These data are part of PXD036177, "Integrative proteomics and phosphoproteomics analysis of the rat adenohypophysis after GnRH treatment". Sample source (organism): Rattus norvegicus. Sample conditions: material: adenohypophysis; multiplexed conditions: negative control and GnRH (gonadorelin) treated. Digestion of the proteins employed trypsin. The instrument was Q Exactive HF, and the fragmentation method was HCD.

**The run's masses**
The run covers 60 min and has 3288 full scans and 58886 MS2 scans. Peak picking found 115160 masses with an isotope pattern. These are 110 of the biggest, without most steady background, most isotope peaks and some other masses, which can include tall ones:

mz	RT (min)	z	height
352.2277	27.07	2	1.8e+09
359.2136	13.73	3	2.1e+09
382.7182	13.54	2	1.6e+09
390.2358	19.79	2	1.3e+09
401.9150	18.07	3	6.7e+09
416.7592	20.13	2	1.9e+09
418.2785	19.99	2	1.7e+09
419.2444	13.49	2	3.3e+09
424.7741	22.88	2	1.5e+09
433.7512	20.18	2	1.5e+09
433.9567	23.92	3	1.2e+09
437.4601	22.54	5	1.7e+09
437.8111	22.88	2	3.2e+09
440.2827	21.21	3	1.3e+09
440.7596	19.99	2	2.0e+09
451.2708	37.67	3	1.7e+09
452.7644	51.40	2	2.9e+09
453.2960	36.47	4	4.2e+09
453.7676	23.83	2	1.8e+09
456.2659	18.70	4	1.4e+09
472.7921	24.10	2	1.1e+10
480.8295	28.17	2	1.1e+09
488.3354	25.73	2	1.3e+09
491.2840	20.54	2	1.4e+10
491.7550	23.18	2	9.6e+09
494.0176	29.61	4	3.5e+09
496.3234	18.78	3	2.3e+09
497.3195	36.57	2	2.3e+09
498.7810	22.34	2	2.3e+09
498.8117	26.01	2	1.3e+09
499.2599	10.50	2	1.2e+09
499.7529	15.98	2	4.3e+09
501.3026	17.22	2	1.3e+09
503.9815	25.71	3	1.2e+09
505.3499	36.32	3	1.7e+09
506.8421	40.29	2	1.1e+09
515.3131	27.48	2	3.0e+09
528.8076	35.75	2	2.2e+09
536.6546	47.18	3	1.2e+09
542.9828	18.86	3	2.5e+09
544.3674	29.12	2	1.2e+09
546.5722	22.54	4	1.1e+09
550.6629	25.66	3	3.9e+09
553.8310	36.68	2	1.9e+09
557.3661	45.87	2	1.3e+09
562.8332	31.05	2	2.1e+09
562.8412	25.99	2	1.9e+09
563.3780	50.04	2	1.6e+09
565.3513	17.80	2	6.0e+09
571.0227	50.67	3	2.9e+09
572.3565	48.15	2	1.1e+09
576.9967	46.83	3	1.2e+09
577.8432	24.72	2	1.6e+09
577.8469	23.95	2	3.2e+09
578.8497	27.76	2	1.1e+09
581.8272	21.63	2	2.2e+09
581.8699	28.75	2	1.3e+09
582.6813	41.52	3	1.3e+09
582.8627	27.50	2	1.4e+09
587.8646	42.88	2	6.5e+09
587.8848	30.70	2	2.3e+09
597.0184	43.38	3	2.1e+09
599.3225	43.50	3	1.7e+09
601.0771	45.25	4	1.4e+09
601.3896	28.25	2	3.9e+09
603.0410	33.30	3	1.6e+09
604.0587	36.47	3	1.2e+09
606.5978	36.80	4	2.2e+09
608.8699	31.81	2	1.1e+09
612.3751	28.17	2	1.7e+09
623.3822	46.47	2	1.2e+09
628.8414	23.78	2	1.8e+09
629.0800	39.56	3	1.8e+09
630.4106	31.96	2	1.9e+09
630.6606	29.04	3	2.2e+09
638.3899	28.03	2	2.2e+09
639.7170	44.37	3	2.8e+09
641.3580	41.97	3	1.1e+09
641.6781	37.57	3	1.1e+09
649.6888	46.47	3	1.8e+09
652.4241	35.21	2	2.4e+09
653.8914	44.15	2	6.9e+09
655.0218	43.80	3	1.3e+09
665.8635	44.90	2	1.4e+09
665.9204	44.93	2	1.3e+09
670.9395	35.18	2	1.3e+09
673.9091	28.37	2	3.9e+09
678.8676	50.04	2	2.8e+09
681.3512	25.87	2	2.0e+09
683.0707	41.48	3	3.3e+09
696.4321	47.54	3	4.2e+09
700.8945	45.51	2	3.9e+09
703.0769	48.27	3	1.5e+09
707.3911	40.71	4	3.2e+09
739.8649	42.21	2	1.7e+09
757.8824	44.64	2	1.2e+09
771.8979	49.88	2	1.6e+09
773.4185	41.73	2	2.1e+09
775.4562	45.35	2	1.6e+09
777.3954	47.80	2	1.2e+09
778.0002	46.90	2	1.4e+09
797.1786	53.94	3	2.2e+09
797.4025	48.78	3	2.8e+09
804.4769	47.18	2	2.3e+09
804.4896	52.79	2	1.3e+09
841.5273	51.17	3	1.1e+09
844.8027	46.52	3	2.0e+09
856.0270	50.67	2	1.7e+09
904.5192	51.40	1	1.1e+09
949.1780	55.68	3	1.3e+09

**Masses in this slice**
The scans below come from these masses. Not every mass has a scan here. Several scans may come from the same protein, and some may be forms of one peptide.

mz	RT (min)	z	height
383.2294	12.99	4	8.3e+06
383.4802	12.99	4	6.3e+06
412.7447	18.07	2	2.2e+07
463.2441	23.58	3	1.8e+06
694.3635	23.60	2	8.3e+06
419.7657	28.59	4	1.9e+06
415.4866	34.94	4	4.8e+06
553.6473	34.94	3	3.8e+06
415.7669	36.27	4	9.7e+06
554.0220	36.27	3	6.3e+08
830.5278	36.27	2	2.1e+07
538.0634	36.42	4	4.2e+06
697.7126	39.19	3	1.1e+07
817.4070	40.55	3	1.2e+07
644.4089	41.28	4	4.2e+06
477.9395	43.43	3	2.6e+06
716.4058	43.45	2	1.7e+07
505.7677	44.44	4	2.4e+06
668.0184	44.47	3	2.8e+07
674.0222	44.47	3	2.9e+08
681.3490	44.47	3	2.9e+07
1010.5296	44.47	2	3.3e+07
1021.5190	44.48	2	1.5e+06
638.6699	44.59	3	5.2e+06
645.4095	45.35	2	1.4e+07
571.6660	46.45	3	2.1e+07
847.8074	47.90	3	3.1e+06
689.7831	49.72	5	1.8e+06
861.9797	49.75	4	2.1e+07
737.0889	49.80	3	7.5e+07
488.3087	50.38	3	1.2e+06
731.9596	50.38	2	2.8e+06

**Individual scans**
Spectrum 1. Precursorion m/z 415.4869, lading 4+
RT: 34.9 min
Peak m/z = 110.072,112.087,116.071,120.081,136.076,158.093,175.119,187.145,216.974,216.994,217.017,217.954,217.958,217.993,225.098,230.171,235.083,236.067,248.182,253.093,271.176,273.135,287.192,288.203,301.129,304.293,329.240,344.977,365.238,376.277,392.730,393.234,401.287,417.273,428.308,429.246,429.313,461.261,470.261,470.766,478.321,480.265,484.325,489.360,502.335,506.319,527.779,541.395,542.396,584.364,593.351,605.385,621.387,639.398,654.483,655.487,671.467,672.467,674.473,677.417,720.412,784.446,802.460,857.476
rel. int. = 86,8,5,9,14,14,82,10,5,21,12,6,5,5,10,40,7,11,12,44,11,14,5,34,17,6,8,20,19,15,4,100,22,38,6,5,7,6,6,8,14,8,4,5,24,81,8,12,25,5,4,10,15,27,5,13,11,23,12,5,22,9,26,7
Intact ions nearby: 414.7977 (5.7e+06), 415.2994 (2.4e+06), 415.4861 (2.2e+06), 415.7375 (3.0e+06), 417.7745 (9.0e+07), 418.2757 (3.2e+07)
Candidate: [TMT6plex]-YLVDHYHTLLR 99%
From: Transmembrane protein 254 (Tmem254, Q5U220)
Peak identities: 175.12 y1 +R | 288.20 y2 +L | 401.29 y3 +L | 502.34 y4 +T | 639.40 y5 +H | 802.46 y6 +Y | 470.26 y7++ +H | 527.78 y8++ +D | 393.23 b1 +[TMT6plex]-Y | 506.32 b2 +L | 605.39 b3 +V | 720.41 b4 +D | 857.48 b5 +H | 429.25 b5++ | 158.09 y1-NH3 | 271.18 y2-NH3 | 484.33 y4-H2O | 621.39 y5-H2O | 784.45 y6-H2O | 392.73 y6-H2O++ | 461.26 y7-H2O++ | 365.24 a1 | 478.32 a2 | 225.10 int(DH-CO) | 253.09 int(DH) | 273.14 int(HY-CO) | 301.13 int(HY) | 110.07 immonium H | 112.09 immonium R-NH3 | 136.08 immonium Y | 230.17 cleaved tag

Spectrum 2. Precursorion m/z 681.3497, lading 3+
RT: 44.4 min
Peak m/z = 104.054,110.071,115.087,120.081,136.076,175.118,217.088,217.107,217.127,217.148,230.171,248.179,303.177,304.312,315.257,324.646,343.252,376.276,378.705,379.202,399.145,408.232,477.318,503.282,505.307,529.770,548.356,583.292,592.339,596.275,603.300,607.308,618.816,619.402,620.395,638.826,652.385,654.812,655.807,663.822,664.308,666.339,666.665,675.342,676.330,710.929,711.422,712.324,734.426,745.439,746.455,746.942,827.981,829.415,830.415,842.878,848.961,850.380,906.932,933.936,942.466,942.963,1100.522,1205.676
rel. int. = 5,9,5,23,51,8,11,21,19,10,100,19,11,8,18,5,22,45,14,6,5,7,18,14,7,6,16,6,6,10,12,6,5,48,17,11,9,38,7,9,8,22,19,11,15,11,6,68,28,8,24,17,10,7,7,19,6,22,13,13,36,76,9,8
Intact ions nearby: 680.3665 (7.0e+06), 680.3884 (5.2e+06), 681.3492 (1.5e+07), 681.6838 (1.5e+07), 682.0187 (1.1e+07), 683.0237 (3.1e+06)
Candidate: [TMT6plex]-LC[Carbamidomethyl]YYIGATDDAATK[TMT6plex] plus a sodium ion in place of a proton (+21.982 Da), site not determined 90%
From: Mesencephalic astrocyte-derived neurotrophic factor (Manf, P0C5H9)
Peak identities: 376.28 y1 +K[TMT6plex] | 477.32 y2 +T | 548.36 y3 +A | 619.40 y4 +A | 734.43 y5 +D | 1100.52 y9 | 607.31 y10++ +I | 850.38 y13++ +C[Carbamidomethyl]YY | 343.25 b1 +[TMT6plex]-L | 503.28 b2 +C[Carbamidomethyl] | 666.34 b3 +Y | 829.42 b4 +Y | 315.26 a1 | 675.34 precursor-H2O+++ | 136.08 immonium Y | 230.17 cleaved tag | 830.42 b4 isotope

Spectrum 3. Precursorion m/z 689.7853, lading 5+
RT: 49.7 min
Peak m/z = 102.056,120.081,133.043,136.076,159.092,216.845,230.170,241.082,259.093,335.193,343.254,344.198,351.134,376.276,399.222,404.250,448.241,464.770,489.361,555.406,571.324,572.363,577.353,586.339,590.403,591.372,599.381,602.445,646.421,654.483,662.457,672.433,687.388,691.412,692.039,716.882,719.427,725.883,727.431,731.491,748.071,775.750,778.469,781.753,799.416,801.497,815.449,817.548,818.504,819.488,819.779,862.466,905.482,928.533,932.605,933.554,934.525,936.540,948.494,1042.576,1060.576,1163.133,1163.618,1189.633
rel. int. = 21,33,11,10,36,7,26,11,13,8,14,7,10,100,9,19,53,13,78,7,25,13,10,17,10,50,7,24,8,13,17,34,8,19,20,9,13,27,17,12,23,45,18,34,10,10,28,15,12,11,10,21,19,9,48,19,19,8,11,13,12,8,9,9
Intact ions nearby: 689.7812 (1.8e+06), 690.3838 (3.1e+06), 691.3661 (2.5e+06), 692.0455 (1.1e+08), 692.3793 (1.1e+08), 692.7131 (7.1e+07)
Candidate: [TMT6plex]-FYQDLK[TMT6plex]DRDVTFSPATIEEELIK[TMT6plex] 90%
From: Mesencephalic astrocyte-derived neurotrophic factor (Manf, P0C5H9)
Peak identities: 376.28 y1 +K[TMT6plex] | 489.36 y2 +I | 602.45 y3 +L | 731.49 y4 +E | 692.04 b13+++ | 748.07 b15+++ +PA | 781.75 b16+++ +T | 862.47 b18+++ +IE | 905.48 b19+++ +E | 948.49 b20+++ +E | 1163.13 b16-H2O++ | 1163.62 b16-NH3++ | 102.06 immonium E | 120.08 immonium F | 136.08 immonium Y | 230.17 cleaved tag

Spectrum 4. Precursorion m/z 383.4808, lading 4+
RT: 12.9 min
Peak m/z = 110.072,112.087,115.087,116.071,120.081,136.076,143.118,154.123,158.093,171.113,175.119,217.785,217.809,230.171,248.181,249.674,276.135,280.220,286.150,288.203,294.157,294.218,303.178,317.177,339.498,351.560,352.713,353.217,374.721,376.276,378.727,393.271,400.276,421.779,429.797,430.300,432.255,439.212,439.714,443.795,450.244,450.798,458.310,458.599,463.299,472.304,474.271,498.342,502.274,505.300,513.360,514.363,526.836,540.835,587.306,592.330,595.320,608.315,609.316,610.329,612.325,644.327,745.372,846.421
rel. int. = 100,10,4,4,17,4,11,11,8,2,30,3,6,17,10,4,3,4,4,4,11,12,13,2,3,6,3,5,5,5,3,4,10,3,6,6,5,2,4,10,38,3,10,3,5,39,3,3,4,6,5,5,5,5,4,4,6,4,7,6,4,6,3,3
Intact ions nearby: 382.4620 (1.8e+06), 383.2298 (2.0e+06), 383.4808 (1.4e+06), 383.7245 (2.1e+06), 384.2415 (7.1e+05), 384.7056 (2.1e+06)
Candidate: [TMT6plex]-K[TMT6plex]PTTGHFQR at M+1 99%
From: DNA-dependent protein kinase catalytic subunit (Prkdc, D3ZTN0)
Peak identities: 175.12 y1 +R | 303.18 y2 +Q | 450.24 y3 +F | 587.31 y4 +H | 294.16 y4++ | 644.33 y5 +G | 745.37 y6 +T | 846.42 y7 +T | 294.22 b1++ +[TMT6plex]-K[TMT6plex] | 393.27 b3++ +PT | 443.80 b4++ +T | 472.30 b5++ +G | 540.84 b6++ +H | 158.09 y1-NH3 | 286.15 y2-NH3 | 463.30 b5-H2O++ | 378.73 precursor-H2O++++ | 276.14 int(FQ) | 110.07 immonium H | 112.09 immonium R-NH3 | 120.08 immonium F | 230.17 cleaved tag

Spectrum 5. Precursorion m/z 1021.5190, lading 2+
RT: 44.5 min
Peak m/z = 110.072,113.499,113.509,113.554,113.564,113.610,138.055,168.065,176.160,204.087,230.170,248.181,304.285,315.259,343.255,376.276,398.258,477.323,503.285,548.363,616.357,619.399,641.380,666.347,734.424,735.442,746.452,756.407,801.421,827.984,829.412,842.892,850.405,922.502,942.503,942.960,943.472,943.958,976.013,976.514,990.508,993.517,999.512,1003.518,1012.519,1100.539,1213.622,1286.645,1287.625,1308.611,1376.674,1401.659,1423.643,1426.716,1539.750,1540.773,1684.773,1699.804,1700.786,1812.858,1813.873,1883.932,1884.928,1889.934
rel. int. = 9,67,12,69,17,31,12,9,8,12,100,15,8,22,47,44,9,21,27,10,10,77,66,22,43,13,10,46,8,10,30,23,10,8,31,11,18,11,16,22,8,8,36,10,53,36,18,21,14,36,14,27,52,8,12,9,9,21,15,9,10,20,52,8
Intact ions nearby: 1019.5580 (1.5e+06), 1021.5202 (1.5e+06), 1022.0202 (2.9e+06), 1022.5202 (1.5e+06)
The same neutral mass as scan 2, at another charge and at about the same time. The peaks in common include scan 2's b3, b4, y1, y2, y3, y4, y5 and y9.
Candidate: [TMT6plex]-LC[Carbamidomethyl]YYIGATDDAATK[TMT6plex] and a sodium ion in place of a proton (+21.982 Da), position not fixed by the fragments 90%
From: Mesencephalic astrocyte-derived neurotrophic factor (Manf, P0C5H9)
Peak identities: 376.28 y1 +K[TMT6plex] | 477.32 y2 +T | 548.36 y3 +A | 619.40 y4 +A | 734.42 y5 +D | 1100.54 y9 | 1213.62 y10 +I | 1376.67 y11 +Y | 1539.75 y12 +Y | 343.26 b1 +[TMT6plex]-L | 503.29 b2 +C[Carbamidomethyl] | 666.35 b3 +Y | 829.41 b4 +Y | 942.50 b5 +I | 999.51 b6 +G | 1308.61 b9 +ATD[Cation:Na] | 1423.64 b10 +D | 315.26 a1 | 801.42 a4 | 1012.52 precursor-H2O++ | 230.17 cleaved tag

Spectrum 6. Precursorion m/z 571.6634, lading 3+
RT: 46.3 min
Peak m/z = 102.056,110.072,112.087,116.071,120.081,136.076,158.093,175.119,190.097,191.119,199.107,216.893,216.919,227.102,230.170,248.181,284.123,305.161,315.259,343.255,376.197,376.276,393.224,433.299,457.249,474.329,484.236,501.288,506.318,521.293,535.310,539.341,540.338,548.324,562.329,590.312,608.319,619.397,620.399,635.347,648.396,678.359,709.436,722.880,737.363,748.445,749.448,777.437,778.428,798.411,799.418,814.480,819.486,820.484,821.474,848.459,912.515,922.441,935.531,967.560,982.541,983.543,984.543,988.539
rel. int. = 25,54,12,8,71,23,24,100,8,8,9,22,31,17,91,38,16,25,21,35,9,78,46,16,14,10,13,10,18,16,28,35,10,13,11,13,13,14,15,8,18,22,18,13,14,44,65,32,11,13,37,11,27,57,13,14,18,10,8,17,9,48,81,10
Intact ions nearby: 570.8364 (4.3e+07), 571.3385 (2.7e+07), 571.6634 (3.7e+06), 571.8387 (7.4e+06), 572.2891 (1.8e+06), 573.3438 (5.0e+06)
Candidate: [TMT6plex]-SAFLEPEGLYK[TMT6plex] at M+1 99%
From: Germinal-center associated nuclear protein (Mcm3ap, A6JKD0)
Peak identities: 376.28 y1 +K[TMT6plex] | 539.34 y2 +Y | 709.44 y4 +GL | 935.53 y6 +PE | 535.31 b3 +[TMT6plex]-SAF | 648.40 b4 +L | 777.44 b5 +E | 820.48 y5-H2O | 821.47 y5-NH3 | 620.40 a4 | 284.12 int(PEG) | 102.06 immonium E | 120.08 immonium F | 136.08 immonium Y | 230.17 cleaved tag

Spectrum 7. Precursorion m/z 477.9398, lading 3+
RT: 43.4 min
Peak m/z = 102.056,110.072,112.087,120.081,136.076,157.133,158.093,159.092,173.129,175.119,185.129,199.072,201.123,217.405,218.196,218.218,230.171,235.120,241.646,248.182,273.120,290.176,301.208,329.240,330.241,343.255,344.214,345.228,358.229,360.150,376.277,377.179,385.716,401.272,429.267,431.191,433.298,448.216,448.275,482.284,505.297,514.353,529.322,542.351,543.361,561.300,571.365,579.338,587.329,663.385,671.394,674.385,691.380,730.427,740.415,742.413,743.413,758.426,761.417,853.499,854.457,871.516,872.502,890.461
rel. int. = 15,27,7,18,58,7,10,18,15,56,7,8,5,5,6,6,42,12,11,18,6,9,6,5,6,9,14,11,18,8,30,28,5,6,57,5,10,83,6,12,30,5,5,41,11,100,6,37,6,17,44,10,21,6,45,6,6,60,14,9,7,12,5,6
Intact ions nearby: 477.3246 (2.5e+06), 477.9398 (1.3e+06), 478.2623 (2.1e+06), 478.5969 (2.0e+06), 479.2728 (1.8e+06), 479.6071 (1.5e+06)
Candidate: [TMT6plex]-QALESILASDR 99%
From: Rab3 GTPase-activating protein non-catalytic subunit (Rab3gap2, Q5U1Z0)
Peak identities: 175.12 y1 +R | 377.18 y3 +SD | 448.22 y4 +A | 561.30 y5 +L | 674.39 y6 +I | 761.42 y7 +S | 890.46 y8 +E | 358.23 b1 +[TMT6plex]-Q | 429.27 b2 +A | 542.35 b3 +L | 671.39 b4 +E | 758.43 b5 +S | 871.52 b6 +I | 158.09 y1-NH3 | 273.12 y2-NH3 | 360.15 y3-NH3 | 431.19 y4-NH3 | 743.41 y7-H2O | 740.42 b5-H2O | 853.50 b6-H2O | 401.27 a2 | 514.35 a3 | 730.43 a5 | 157.13 int(AL-CO) | 173.13 int(SI-CO) | 185.13 int(AL) | 201.12 int(SI) | 102.06 immonium E | 112.09 immonium R-NH3 | 230.17 cleaved tag
Likely interfering peptide: [TMT6plex]-AFGWYPHLGR (3+), giving 345.23 y3 | 448.28 b2 | 482.28 y4 | 505.30 b3 | 579.34 y5 | 691.38 b4

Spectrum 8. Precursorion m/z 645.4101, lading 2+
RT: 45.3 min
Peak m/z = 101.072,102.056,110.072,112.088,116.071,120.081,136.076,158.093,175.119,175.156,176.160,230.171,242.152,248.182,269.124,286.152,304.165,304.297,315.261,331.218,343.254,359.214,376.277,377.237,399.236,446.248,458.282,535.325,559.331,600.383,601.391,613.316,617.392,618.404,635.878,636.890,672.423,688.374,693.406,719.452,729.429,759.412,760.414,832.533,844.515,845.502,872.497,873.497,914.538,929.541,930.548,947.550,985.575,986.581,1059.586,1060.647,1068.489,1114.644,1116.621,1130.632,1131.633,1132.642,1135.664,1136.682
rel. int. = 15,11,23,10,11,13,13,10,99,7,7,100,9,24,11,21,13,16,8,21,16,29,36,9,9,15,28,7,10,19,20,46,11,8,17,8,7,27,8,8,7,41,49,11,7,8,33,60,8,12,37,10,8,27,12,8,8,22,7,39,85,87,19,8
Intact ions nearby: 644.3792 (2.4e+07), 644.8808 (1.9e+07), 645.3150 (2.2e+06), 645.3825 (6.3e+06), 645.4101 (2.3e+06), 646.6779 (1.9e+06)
Candidate: [TMT6plex]-LDLTLEK[TMT6plex] 99%
From: DNA-dependent protein kinase catalytic subunit (Prkdc, D3ZTN0)
Peak identities: 376.28 y1 +K[TMT6plex] | 618.40 y3 +LE | 719.45 y4 +T | 832.53 y5 +L | 947.55 y6 +D | 343.25 b1 +[TMT6plex]-L | 458.28 b2 +D | 672.42 b4 +LT | 914.54 b6 +LE | 600.38 y3-H2O | 929.54 y6-H2O | 930.55 y6-NH3 | 315.26 a1 | 636.89 precursor-NH3++ | 102.06 immonium E | 230.17 cleaved tag
Likely interfering peptide: [TMT6plex]-ESLEALLQR (2+), giving 175.12 y1 | 446.25 b2 | 559.33 b3 | 688.37 b4 | 729.43 y6 | 759.41 b5 | 872.50 b6 | 985.58 b7

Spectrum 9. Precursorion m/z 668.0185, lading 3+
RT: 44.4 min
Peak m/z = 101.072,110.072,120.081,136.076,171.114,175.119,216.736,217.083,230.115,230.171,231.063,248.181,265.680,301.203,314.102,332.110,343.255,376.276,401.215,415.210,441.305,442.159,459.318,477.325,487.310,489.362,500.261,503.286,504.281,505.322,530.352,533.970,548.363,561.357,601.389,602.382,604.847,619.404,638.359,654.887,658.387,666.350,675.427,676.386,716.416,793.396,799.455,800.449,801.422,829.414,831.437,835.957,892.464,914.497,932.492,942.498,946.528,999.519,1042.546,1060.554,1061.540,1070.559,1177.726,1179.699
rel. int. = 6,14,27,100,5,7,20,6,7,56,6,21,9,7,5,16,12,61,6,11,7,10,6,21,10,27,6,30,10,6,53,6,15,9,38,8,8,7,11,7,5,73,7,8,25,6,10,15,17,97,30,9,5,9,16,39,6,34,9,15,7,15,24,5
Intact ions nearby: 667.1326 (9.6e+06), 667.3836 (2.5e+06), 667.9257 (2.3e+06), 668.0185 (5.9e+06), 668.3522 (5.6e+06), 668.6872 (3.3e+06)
Candidate: no confident match

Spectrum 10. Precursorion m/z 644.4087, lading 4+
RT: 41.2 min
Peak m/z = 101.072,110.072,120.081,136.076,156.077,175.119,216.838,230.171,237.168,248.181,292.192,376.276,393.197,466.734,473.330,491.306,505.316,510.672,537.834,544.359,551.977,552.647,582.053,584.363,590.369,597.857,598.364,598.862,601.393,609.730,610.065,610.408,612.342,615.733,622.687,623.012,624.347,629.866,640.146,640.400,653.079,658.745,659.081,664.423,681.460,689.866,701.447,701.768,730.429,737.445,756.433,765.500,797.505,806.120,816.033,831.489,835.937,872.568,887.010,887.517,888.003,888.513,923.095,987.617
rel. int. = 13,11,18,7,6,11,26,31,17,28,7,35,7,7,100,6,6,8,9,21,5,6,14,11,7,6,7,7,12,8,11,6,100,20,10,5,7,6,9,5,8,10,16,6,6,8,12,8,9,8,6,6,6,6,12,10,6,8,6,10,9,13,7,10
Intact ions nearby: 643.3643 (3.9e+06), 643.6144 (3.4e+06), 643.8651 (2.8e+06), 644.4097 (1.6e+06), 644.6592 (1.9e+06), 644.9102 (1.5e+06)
Candidate: [TMT6plex]-K[TMT6plex]FEK[TMT6plex]PVLTLTEQPK[TMT6plex] 99%
From: Meiosis regulator for oocyte development (Mios, D3Z9C0)
Peak identities: 376.28 y1 +K[TMT6plex] | 473.33 y2 +P | 237.17 y2++ | 601.39 y3 +Q | 730.43 y4 +E | 831.49 y5 +T | 765.50 b7++ | 510.67 b7+++ | 816.03 b8++ +T | 544.36 b8+++ | 872.57 b9++ +L | 582.05 b9+++ | 923.10 b10++ +T | 615.73 b10+++ | 987.62 b11++ +E | 658.75 b11+++ | 584.36 y3-NH3 | 640.15 precursor-NH3++++ | 101.07 immonium Q | 120.08 immonium F | 230.17 cleaved tag | 640.40 precursor-NH3++++ isotope | 659.08 b11+++ isotope

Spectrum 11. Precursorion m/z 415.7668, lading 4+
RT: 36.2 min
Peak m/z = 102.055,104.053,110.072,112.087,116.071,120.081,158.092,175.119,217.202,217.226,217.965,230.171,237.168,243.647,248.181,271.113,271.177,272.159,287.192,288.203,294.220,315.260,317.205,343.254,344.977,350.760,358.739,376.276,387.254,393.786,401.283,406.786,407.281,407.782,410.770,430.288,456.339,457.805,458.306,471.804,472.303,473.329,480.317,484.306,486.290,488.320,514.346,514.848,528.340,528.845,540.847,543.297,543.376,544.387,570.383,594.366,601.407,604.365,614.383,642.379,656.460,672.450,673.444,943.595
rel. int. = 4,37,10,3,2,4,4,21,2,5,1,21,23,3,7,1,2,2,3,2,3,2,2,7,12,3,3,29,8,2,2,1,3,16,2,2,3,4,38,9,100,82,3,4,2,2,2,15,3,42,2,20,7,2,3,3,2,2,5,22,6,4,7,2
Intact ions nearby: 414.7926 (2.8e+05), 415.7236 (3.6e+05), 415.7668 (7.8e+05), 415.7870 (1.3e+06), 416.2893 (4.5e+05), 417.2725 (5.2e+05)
Candidate: [TMT6plex]-K[TMT6plex]INELMPK[TMT6plex] 99%
From: Mesencephalic astrocyte-derived neurotrophic factor (Manf, P0C5H9)
Peak identities: 376.28 y1 +K[TMT6plex] | 473.33 y2 +P | 237.17 y2++ | 604.37 y3 +M | 294.22 b1++ +[TMT6plex]-K[TMT6plex] | 350.76 b2++ +I | 407.78 b3++ +N | 943.60 b4 +E | 472.30 b4++ | 528.85 b5++ +L | 594.37 b6++ +M | 102.06 immonium E | 104.05 immonium M | 230.17 cleaved tag

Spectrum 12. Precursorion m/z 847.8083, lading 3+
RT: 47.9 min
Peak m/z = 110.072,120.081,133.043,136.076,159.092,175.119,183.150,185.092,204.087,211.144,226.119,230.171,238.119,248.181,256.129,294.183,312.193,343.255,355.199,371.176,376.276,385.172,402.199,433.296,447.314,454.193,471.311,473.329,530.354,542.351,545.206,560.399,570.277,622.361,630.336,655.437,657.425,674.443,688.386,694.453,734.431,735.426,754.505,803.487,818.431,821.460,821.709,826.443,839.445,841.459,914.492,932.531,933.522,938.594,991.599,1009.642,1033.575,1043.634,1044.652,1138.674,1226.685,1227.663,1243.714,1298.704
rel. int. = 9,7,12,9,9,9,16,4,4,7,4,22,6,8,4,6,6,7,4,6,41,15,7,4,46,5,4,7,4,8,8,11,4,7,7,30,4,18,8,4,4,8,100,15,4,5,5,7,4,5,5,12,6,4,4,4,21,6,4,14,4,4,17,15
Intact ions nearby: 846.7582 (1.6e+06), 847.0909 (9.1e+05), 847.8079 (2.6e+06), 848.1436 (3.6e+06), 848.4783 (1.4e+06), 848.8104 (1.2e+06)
Candidate: [TMT6plex]-LQALVPSAEC[Carbamidomethyl]PITEENLAK[TMT6plex] 99%
From: Germinal-center associated nuclear protein (Mcm3ap, A6JKD0)
Peak identities: 376.28 y1 +K[TMT6plex] | 447.31 y2 +A | 560.40 y3 +L | 674.44 y4 +N | 803.49 y5 +E | 932.53 y6 +E | 1033.58 y7 +T | 1243.71 y9 +PI | 622.36 y9++ | 343.26 b1 +[TMT6plex]-L | 471.31 b2 +Q | 542.35 b3 +A | 655.44 b4 +L | 754.51 b5 +V | 938.59 b7 +PS | 1138.67 b9 +AE | 1298.70 b10 +C[Carbamidomethyl] | 1226.69 y9-NH3 | 183.15 int(PI-CO) | 185.09 int(PS) | 211.14 int(PI) | 238.12 int(PSA-H2O) | 256.13 int(PSA) | 294.18 int(PIT-H2O) | 312.19 int(PIT) | 355.20 int(VPSA) | 371.18 int(C[Carbamidomethyl]PI) | 385.17 int(PSAE) | 545.21 int(PSAEC[Carbamidomethyl]) | 570.28 int(PITEE) | 133.04 immonium C(cam) | 230.17 cleaved tag

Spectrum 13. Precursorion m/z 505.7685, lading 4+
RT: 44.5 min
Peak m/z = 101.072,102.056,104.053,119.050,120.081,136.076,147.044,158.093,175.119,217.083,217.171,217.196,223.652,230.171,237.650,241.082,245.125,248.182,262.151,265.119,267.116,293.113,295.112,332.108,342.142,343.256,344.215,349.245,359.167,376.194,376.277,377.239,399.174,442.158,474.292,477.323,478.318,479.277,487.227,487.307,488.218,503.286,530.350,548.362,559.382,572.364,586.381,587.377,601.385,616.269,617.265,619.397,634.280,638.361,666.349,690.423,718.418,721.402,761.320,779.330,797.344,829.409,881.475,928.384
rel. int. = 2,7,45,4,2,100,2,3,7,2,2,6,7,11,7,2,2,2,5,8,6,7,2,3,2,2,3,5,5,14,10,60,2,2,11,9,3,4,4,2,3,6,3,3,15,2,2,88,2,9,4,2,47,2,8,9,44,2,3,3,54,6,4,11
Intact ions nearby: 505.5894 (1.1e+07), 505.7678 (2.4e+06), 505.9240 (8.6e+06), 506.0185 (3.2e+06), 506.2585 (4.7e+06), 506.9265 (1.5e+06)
Compared with scan 5, the neutral mass is about 21.98 Da lighter. The peaks in common include scan 5's b1, b2, b3, b4, y1, y2, y3 and y4.
Candidate: [TMT6plex]-LC[Carbamidomethyl]YYIGATDDAATK[TMT6plex] 99%
From: Mesencephalic astrocyte-derived neurotrophic factor (Manf, P0C5H9)
Peak identities: 376.28 y1 +K[TMT6plex] | 477.32 y2 +T | 548.36 y3 +A | 619.40 y4 +A | 343.26 b1 +[TMT6plex]-L | 503.29 b2 +C[Carbamidomethyl] | 666.35 b3 +Y | 829.41 b4 +Y | 530.35 y3-H2O | 601.39 y4-H2O | 638.36 a3 | 332.11 int(TDD) | 136.08 immonium Y | 230.17 cleaved tag
Likely interfering peptide: [TMT6plex]-FPLMYEENSR (3+), giving 175.12 y1 | 262.15 y2 | 376.19 y3 | 474.29 b2 | 587.38 b3 | 634.28 y5 | 718.42 b4 | 797.34 y6 | 881.48 b5 | 928.38 y7

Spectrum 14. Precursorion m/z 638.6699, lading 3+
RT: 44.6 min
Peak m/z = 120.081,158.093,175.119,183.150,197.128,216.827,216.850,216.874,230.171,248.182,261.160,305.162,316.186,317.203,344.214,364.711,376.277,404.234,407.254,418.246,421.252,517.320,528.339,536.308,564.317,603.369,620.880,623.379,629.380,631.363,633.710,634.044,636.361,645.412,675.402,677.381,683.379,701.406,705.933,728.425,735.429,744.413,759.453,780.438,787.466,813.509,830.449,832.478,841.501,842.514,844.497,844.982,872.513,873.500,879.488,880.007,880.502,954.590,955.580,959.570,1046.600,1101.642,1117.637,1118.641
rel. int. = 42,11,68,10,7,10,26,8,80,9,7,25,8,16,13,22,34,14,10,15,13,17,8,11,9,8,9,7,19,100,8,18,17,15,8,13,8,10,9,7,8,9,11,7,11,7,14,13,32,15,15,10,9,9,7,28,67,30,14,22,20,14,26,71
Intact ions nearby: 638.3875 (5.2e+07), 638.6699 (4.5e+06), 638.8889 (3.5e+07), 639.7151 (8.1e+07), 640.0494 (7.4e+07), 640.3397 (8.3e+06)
Candidate: [TMT6plex]-ETLQELQC[Carbamidomethyl]FC[Carbamidomethyl]K[TMT6plex] 90%
From: Germinal-center associated nuclear protein (Mcm3ap, A6JKD0)
Peak identities: 376.28 y1 +K[TMT6plex] | 536.31 y2 +C[Carbamidomethyl] | 683.38 y3 +F | 701.41 b4 | 830.45 b5 +E | 120.08 immonium F | 230.17 cleaved tag
Likely interfering peptide: [TMT6plex]-SSLNPILFR (2+), giving 175.12 y1 | 404.23 b2 | 517.32 b3 | 631.36 b4 | 645.41 y5 | 759.45 y6 | 841.50 b6 | 954.59 b7 | 959.57 y8

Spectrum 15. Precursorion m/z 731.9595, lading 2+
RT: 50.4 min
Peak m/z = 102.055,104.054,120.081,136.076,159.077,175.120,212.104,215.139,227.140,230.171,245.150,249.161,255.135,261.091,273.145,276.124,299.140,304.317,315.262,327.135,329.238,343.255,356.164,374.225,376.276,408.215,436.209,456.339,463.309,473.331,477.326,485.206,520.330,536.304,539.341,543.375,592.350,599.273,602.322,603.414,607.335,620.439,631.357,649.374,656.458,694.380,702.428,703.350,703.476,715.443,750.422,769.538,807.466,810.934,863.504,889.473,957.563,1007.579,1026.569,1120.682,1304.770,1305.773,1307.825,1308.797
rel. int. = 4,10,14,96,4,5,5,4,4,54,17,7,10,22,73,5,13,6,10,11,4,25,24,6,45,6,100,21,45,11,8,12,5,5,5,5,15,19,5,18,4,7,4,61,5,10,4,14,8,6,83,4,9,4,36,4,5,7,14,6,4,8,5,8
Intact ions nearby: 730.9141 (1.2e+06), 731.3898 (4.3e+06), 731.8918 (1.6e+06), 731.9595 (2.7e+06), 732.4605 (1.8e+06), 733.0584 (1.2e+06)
Candidate: [TMT6plex]-LLSLLSAC[Carbamidomethyl]K[TMT6plex] 90%
From: DNA-dependent protein kinase catalytic subunit (Prkdc, D3ZTN0)
Peak identities: 376.28 y1 +K[TMT6plex] | 536.30 y2 +C[Carbamidomethyl] | 607.34 y3 +A | 694.38 y4 +S | 807.47 y5 +L | 1007.58 y7 +SL | 1120.68 y8 +L | 343.26 b1 +[TMT6plex]-L | 456.34 b2 +L | 543.38 b3 +S | 656.46 b4 +L | 769.54 b5 +L | 315.26 a1 | 230.17 cleaved tag

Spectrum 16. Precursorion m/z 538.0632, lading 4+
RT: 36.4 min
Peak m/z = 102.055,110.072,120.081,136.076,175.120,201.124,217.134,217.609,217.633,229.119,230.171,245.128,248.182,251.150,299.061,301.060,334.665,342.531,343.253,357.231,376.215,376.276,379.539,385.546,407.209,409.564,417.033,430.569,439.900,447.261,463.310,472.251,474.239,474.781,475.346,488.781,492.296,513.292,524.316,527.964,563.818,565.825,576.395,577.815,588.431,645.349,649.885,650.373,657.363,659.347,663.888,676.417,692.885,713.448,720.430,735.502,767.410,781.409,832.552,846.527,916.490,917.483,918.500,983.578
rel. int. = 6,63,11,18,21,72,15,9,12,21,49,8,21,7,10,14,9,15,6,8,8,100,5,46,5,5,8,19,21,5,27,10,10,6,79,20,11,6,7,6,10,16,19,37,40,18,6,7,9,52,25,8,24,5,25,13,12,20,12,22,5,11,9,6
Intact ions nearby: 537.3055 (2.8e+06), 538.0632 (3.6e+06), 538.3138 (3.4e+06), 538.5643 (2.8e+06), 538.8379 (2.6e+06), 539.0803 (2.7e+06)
Candidate: [TMT6plex]-GHDEK[TMT6plex]EYPFLVK[TMT6plex] 99%
From: DNA-dependent protein kinase catalytic subunit (Prkdc, D3ZTN0)
Peak identities: 376.28 y1 +K[TMT6plex] | 475.35 y2 +V | 588.43 y3 +L | 735.50 y4 +F | 832.55 y5 +P | 334.67 b4++ | 513.29 b5++ +K[TMT6plex] | 342.53 b5+++ | 577.82 b6++ +E | 385.55 b6+++ | 659.35 b7++ +Y | 439.90 b7+++ | 472.25 b8+++ +P | 781.41 b9++ +F | 217.13 int(PF-CO) | 245.13 int(PF) | 650.37 int(K[TMT6plex]EY) | 102.06 immonium E | 110.07 immonium H | 120.08 immonium F | 136.08 immonium Y | 230.17 cleaved tag

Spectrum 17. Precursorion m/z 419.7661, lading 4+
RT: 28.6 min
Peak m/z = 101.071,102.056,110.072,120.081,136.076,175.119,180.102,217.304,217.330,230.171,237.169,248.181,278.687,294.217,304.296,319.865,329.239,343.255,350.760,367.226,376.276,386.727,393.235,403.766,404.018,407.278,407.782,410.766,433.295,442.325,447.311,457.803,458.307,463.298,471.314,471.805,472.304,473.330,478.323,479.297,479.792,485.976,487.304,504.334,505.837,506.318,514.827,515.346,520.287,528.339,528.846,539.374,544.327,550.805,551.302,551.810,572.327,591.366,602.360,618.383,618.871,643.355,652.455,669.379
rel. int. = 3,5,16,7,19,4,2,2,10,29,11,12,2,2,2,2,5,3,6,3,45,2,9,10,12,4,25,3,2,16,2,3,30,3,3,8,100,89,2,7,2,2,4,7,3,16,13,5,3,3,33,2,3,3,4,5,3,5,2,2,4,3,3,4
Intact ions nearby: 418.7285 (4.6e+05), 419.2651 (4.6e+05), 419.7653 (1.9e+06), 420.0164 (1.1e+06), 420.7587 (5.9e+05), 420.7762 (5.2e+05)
Compared with scan 11, this peptide measures about 16.00 Da heavier. Shared peaks include scan 11's b1++, b2++, b3++, b4++, b5++, y1, y2 and y2++. Moved by the same mass, divided by the ion's charge: scan 11's b6++ to 602.36.
Candidate: [TMT6plex]-K[TMT6plex]INELM[Oxidation]PK[TMT6plex] 99%
From: Mesencephalic astrocyte-derived neurotrophic factor (Manf, P0C5H9)
Peak identities: 376.28 y1 +K[TMT6plex] | 473.33 y2 +P | 237.17 y2++ | 367.23 y4++ +LM[Oxidation] | 294.22 b1++ +[TMT6plex]-K[TMT6plex] | 350.76 b2++ +I | 407.78 b3++ +N | 472.30 b4++ +E | 528.85 b5++ +L | 602.36 b6++ +M[Oxidation] | 463.30 b4-H2O++ | 403.77 precursor-CH4SO++++ | 102.06 immonium E | 230.17 cleaved tag | 404.02 precursor-CH4SO++++ isotope

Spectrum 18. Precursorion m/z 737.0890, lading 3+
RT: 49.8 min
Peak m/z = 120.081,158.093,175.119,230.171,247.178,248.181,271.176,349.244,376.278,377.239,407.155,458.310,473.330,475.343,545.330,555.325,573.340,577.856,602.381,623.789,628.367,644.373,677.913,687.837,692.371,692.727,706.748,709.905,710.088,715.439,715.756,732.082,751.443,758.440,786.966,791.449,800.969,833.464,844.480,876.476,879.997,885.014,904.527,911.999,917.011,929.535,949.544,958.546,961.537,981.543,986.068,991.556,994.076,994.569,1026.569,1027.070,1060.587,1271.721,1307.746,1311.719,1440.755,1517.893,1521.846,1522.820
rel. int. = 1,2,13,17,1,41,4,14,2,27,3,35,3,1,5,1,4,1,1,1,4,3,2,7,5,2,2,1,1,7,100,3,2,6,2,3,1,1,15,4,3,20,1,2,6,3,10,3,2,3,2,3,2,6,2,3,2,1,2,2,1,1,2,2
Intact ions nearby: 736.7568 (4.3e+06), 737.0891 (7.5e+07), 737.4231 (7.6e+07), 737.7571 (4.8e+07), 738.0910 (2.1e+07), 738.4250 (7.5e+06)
Candidate: no peptide assigned

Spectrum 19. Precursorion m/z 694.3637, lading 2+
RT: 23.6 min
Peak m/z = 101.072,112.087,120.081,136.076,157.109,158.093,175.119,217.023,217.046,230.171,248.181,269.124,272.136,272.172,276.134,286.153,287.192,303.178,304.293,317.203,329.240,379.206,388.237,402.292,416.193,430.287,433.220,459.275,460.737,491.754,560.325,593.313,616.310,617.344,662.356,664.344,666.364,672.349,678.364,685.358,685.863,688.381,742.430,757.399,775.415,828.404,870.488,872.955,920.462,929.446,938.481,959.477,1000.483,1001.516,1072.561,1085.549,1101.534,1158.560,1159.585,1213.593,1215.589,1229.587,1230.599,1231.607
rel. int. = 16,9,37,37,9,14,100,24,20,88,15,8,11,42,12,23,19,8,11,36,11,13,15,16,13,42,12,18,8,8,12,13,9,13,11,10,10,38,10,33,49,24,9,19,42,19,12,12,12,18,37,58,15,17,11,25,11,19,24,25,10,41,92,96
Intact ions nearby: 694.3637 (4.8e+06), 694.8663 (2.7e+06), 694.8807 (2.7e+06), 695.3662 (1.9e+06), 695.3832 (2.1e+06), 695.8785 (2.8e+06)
Candidate: [TMT6plex]-GTATGASYFQR 99%
From: Transmembrane protein 254 (Tmem254, Q5U220)
Peak identities: 175.12 y1 +R | 303.18 y2 +Q | 828.40 y7 | 929.45 y8 +T | 1000.48 y9 +A | 1101.53 y10 +T | 287.19 b1 +[TMT6plex]-G | 388.24 b2 +T | 459.28 b3 +A | 560.33 b4 +T | 617.34 b5 +G | 688.38 b6 +A | 775.42 b7 +S | 938.48 b8 +Y | 1085.55 b9 +F | 1213.59 b10 +Q | 157.11 y1-H2O | 158.09 y1-NH3 | 286.15 y2-NH3 | 433.22 y3-NH3 | 757.40 b7-H2O | 920.46 b8-H2O | 685.36 precursor-H2O++ | 101.07 immonium Q | 112.09 immonium R-NH3 | 120.08 immonium F | 136.08 immonium Y | 230.17 cleaved tag | 685.86 precursor-H2O++ isotope

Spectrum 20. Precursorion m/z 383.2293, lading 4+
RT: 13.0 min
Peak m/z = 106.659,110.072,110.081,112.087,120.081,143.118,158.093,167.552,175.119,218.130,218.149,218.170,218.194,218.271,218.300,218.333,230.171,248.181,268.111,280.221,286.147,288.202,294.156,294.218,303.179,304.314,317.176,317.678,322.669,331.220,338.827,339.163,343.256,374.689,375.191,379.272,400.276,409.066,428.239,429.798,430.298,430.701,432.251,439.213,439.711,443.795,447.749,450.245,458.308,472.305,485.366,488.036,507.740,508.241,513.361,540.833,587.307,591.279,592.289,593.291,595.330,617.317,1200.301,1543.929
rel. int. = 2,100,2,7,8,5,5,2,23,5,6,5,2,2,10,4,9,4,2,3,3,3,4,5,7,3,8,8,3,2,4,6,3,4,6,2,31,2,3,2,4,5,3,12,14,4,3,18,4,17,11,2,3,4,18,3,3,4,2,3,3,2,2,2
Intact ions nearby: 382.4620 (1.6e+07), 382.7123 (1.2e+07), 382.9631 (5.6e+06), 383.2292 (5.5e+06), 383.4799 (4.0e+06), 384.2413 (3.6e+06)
Candidate: [TMT6plex]-K[TMT6plex]PTTGHFQR 99%
From: DNA-dependent protein kinase catalytic subunit (Prkdc, D3ZTN0)
Peak identities: 175.12 y1 +R | 303.18 y2 +Q | 450.25 y3 +F | 587.31 y4 +H | 294.16 y4++ | 322.67 y5++ +G | 294.22 b1++ +[TMT6plex]-K[TMT6plex] | 443.80 b4++ +PTT | 472.31 b5++ +G | 540.83 b6++ +H | 158.09 y1-NH3 | 286.15 y2-NH3 | 110.07 immonium H | 112.09 immonium R-NH3 | 120.08 immonium F | 230.17 cleaved tag

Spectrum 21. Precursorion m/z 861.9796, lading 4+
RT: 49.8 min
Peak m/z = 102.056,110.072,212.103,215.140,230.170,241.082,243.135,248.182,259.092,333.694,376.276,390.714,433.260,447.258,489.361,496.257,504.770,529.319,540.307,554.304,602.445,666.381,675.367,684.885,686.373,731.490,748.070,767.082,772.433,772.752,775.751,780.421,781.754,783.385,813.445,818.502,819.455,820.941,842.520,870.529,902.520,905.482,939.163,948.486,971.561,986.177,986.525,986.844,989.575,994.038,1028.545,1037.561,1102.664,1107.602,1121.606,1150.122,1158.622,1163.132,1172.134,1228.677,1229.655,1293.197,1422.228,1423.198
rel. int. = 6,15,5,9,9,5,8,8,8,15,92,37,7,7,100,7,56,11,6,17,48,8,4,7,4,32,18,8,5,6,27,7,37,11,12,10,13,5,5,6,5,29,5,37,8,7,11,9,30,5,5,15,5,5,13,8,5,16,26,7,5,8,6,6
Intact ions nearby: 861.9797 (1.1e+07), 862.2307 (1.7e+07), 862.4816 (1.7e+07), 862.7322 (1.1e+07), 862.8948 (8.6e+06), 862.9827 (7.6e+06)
Same neutral mass as scan 3, in a different charge state and at about the same time. Recurring here: that scan's b15+++, b16+++, b19+++, b20+++, y1, y2, y3 and y4.
Candidate: [TMT6plex]-FYQDLK[TMT6plex]DRDVTFSPATIEEELIK[TMT6plex] 99%
From: Mesencephalic astrocyte-derived neurotrophic factor (Manf, P0C5H9)
Peak identities: 376.28 y1 +K[TMT6plex] | 489.36 y2 +I | 602.45 y3 +L | 731.49 y4 +E | 989.58 y6 +EE | 1102.66 y7 +I | 540.31 b2 +[TMT6plex]-FY | 783.39 b4 +QD | 684.89 b7++ +LK[TMT6plex]D | 994.04 b12++ | 1037.56 b13++ +S | 1121.61 b15++ +PA | 748.07 b15+++ | 1172.13 b16++ +T | 781.75 b16+++ | 1228.68 b17++ +I | 819.46 b17+++ | 1293.20 b18++ +E | 905.48 b19+++ +E | 1422.23 b20++ +E | 948.49 b20+++ | 986.18 b21+++ +L | 842.52 y5-H2O | 971.56 y6-H2O | 1028.55 b13-H2O++ | 1163.13 b16-H2O++ | 215.14 int(TI) | 241.08 int(EE-H2O) | 243.14 int(IE) | 259.09 int(EE) | 102.06 immonium E | 230.17 cleaved tag

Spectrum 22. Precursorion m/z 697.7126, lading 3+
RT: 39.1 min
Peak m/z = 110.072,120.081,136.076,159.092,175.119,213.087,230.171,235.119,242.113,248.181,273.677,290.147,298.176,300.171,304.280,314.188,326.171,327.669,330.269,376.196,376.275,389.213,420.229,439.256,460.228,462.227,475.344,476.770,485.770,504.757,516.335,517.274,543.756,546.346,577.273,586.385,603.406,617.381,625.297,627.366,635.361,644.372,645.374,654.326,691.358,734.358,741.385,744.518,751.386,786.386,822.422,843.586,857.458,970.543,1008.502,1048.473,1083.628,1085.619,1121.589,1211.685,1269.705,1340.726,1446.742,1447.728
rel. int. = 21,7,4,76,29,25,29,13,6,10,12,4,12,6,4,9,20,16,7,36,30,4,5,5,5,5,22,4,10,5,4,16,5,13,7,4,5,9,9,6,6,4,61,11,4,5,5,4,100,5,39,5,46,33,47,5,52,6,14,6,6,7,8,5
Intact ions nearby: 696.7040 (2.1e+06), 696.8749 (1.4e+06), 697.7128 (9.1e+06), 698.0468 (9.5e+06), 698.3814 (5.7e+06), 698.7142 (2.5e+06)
Candidate: [Acetyl]-SGTK[TMT6plex]PDILWAPHQVDR 99%
From: Meiosis regulator for oocyte development (Mios, D3Z9C0)
Peak identities: 175.12 y1 +R | 290.15 y2 +D | 389.21 y3 +V | 517.27 y4 +Q | 654.33 y5 +H | 327.67 y5++ | 751.39 y6 +P | 376.20 y6++ | 822.42 y7 +A | 1008.50 y8 +W | 504.76 y8++ | 1121.59 y9 +L | 1446.74 y12 +PDI | 645.37 b4 | 857.46 b6 +PD | 970.54 b7 +I | 485.77 b7++ | 1083.63 b8 +L | 1269.71 b9 +W | 635.36 b9++ | 1340.73 b10 +A | 734.36 y6-NH3 | 627.37 b4-H2O | 314.19 b4-H2O++ | 420.23 b6-H2O++ | 476.77 b7-H2O++ | 617.38 a4 | 213.09 int(PD) | 235.12 int(PH) | 300.17 int(LW) | 326.17 int(PDI) | 439.26 int(PDIL) | 516.34 int(GTK[TMT6plex]) | 577.27 int(PHQVD) | 110.07 immonium H | 159.09 immonium W | 230.17 cleaved tag

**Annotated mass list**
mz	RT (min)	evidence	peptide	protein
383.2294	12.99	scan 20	[TMT6plex]-K[TMT6plex]PTTGHFQR	Prkdc
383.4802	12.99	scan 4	[TMT6plex]-K[TMT6plex]PTTGHFQR at M+1	Prkdc
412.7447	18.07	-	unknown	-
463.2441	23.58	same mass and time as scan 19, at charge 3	[TMT6plex]-GTATGASYFQR	Tmem254
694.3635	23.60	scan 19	[TMT6plex]-GTATGASYFQR	Tmem254
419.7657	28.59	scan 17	[TMT6plex]-K[TMT6plex]INELM[Oxidation]PK[TMT6plex]	Manf
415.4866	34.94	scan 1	[TMT6plex]-YLVDHYHTLLR	Tmem254
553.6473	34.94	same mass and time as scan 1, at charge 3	[TMT6plex]-YLVDHYHTLLR	Tmem254
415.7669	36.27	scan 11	[TMT6plex]-K[TMT6plex]INELMPK[TMT6plex]	Manf
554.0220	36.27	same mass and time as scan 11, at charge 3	[TMT6plex]-K[TMT6plex]INELMPK[TMT6plex]	Manf
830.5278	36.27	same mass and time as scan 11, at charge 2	[TMT6plex]-K[TMT6plex]INELMPK[TMT6plex]	Manf
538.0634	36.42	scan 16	[TMT6plex]-GHDEK[TMT6plex]EYPFLVK[TMT6plex]	Prkdc
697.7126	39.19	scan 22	[Acetyl]-SGTK[TMT6plex]PDILWAPHQVDR	Mios
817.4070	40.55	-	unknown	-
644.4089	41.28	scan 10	[TMT6plex]-K[TMT6plex]FEK[TMT6plex]PVLTLTEQPK[TMT6plex]	Mios
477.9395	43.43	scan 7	[TMT6plex]-QALESILASDR	Rab3gap2
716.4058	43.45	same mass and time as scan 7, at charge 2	[TMT6plex]-QALESILASDR	Rab3gap2
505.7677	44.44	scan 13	[TMT6plex]-LC[Carbamidomethyl]YYIGATDDAATK[TMT6plex]	Manf
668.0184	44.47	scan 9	unknown	-
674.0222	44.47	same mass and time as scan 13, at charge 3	[TMT6plex]-LC[Carbamidomethyl]YYIGATDDAATK[TMT6plex]	Manf
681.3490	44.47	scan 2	[TMT6plex]-LC[Carbamidomethyl]YYIGATDDAATK[TMT6plex] plus a sodium ion in place of a proton (+21.982 Da), site not determined	Manf
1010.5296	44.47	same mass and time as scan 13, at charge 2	[TMT6plex]-LC[Carbamidomethyl]YYIGATDDAATK[TMT6plex]	Manf
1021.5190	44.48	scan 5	[TMT6plex]-LC[Carbamidomethyl]YYIGATDDAATK[TMT6plex] and a sodium ion in place of a proton (+21.982 Da), position not fixed by the fragments	Manf
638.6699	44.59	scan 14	[TMT6plex]-ETLQELQC[Carbamidomethyl]FC[Carbamidomethyl]K[TMT6plex]	Mcm3ap
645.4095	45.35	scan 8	[TMT6plex]-LDLTLEK[TMT6plex]	Prkdc
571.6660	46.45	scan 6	[TMT6plex]-SAFLEPEGLYK[TMT6plex] at M+1	Mcm3ap
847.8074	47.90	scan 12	[TMT6plex]-LQALVPSAEC[Carbamidomethyl]PITEENLAK[TMT6plex]	Mcm3ap
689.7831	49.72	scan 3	[TMT6plex]-FYQDLK[TMT6plex]DRDVTFSPATIEEELIK[TMT6plex]	Manf
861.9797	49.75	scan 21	[TMT6plex]-FYQDLK[TMT6plex]DRDVTFSPATIEEELIK[TMT6plex]	Manf
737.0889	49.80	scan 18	unknown	-
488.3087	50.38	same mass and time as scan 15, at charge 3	[TMT6plex]-LLSLLSAC[Carbamidomethyl]K[TMT6plex]	Prkdc
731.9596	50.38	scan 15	[TMT6plex]-LLSLLSAC[Carbamidomethyl]K[TMT6plex]	Prkdc

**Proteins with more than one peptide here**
- Scans 1 and 19: 2 peptides of Transmembrane protein 254 (Tmem254, Q5U220). These scans cover residues 2-12 and 52-62 of its 123 residues.
- Scans 2, 3, 5, 11, 13, 17 and 21: 3 peptides of Mesencephalic astrocyte-derived neurotrophic factor (Manf, P0C5H9). These scans cover residues 37-59, 71-84 and 160-167 of its 179 residues.
- Scans 4, 8, 15, 16 and 20: 4 peptides of DNA-dependent protein kinase catalytic subunit (Prkdc, D3ZTN0). These scans cover residues 579-585, 1446-1454, 2055-2063 and 3740-3751 of its 4126 residues.
- Scans 6, 12 and 14: 3 peptides of Germinal-center associated nuclear protein (Mcm3ap, A6JKD0). These scans cover residues 935-945, 1228-1238 and 1273-1291 of its 1975 residues.
- Scans 10 and 22: 2 peptides of Meiosis regulator for oocyte development (Mios, D3Z9C0). These scans cover residues 2-17 and 255-268 of its 876 residues.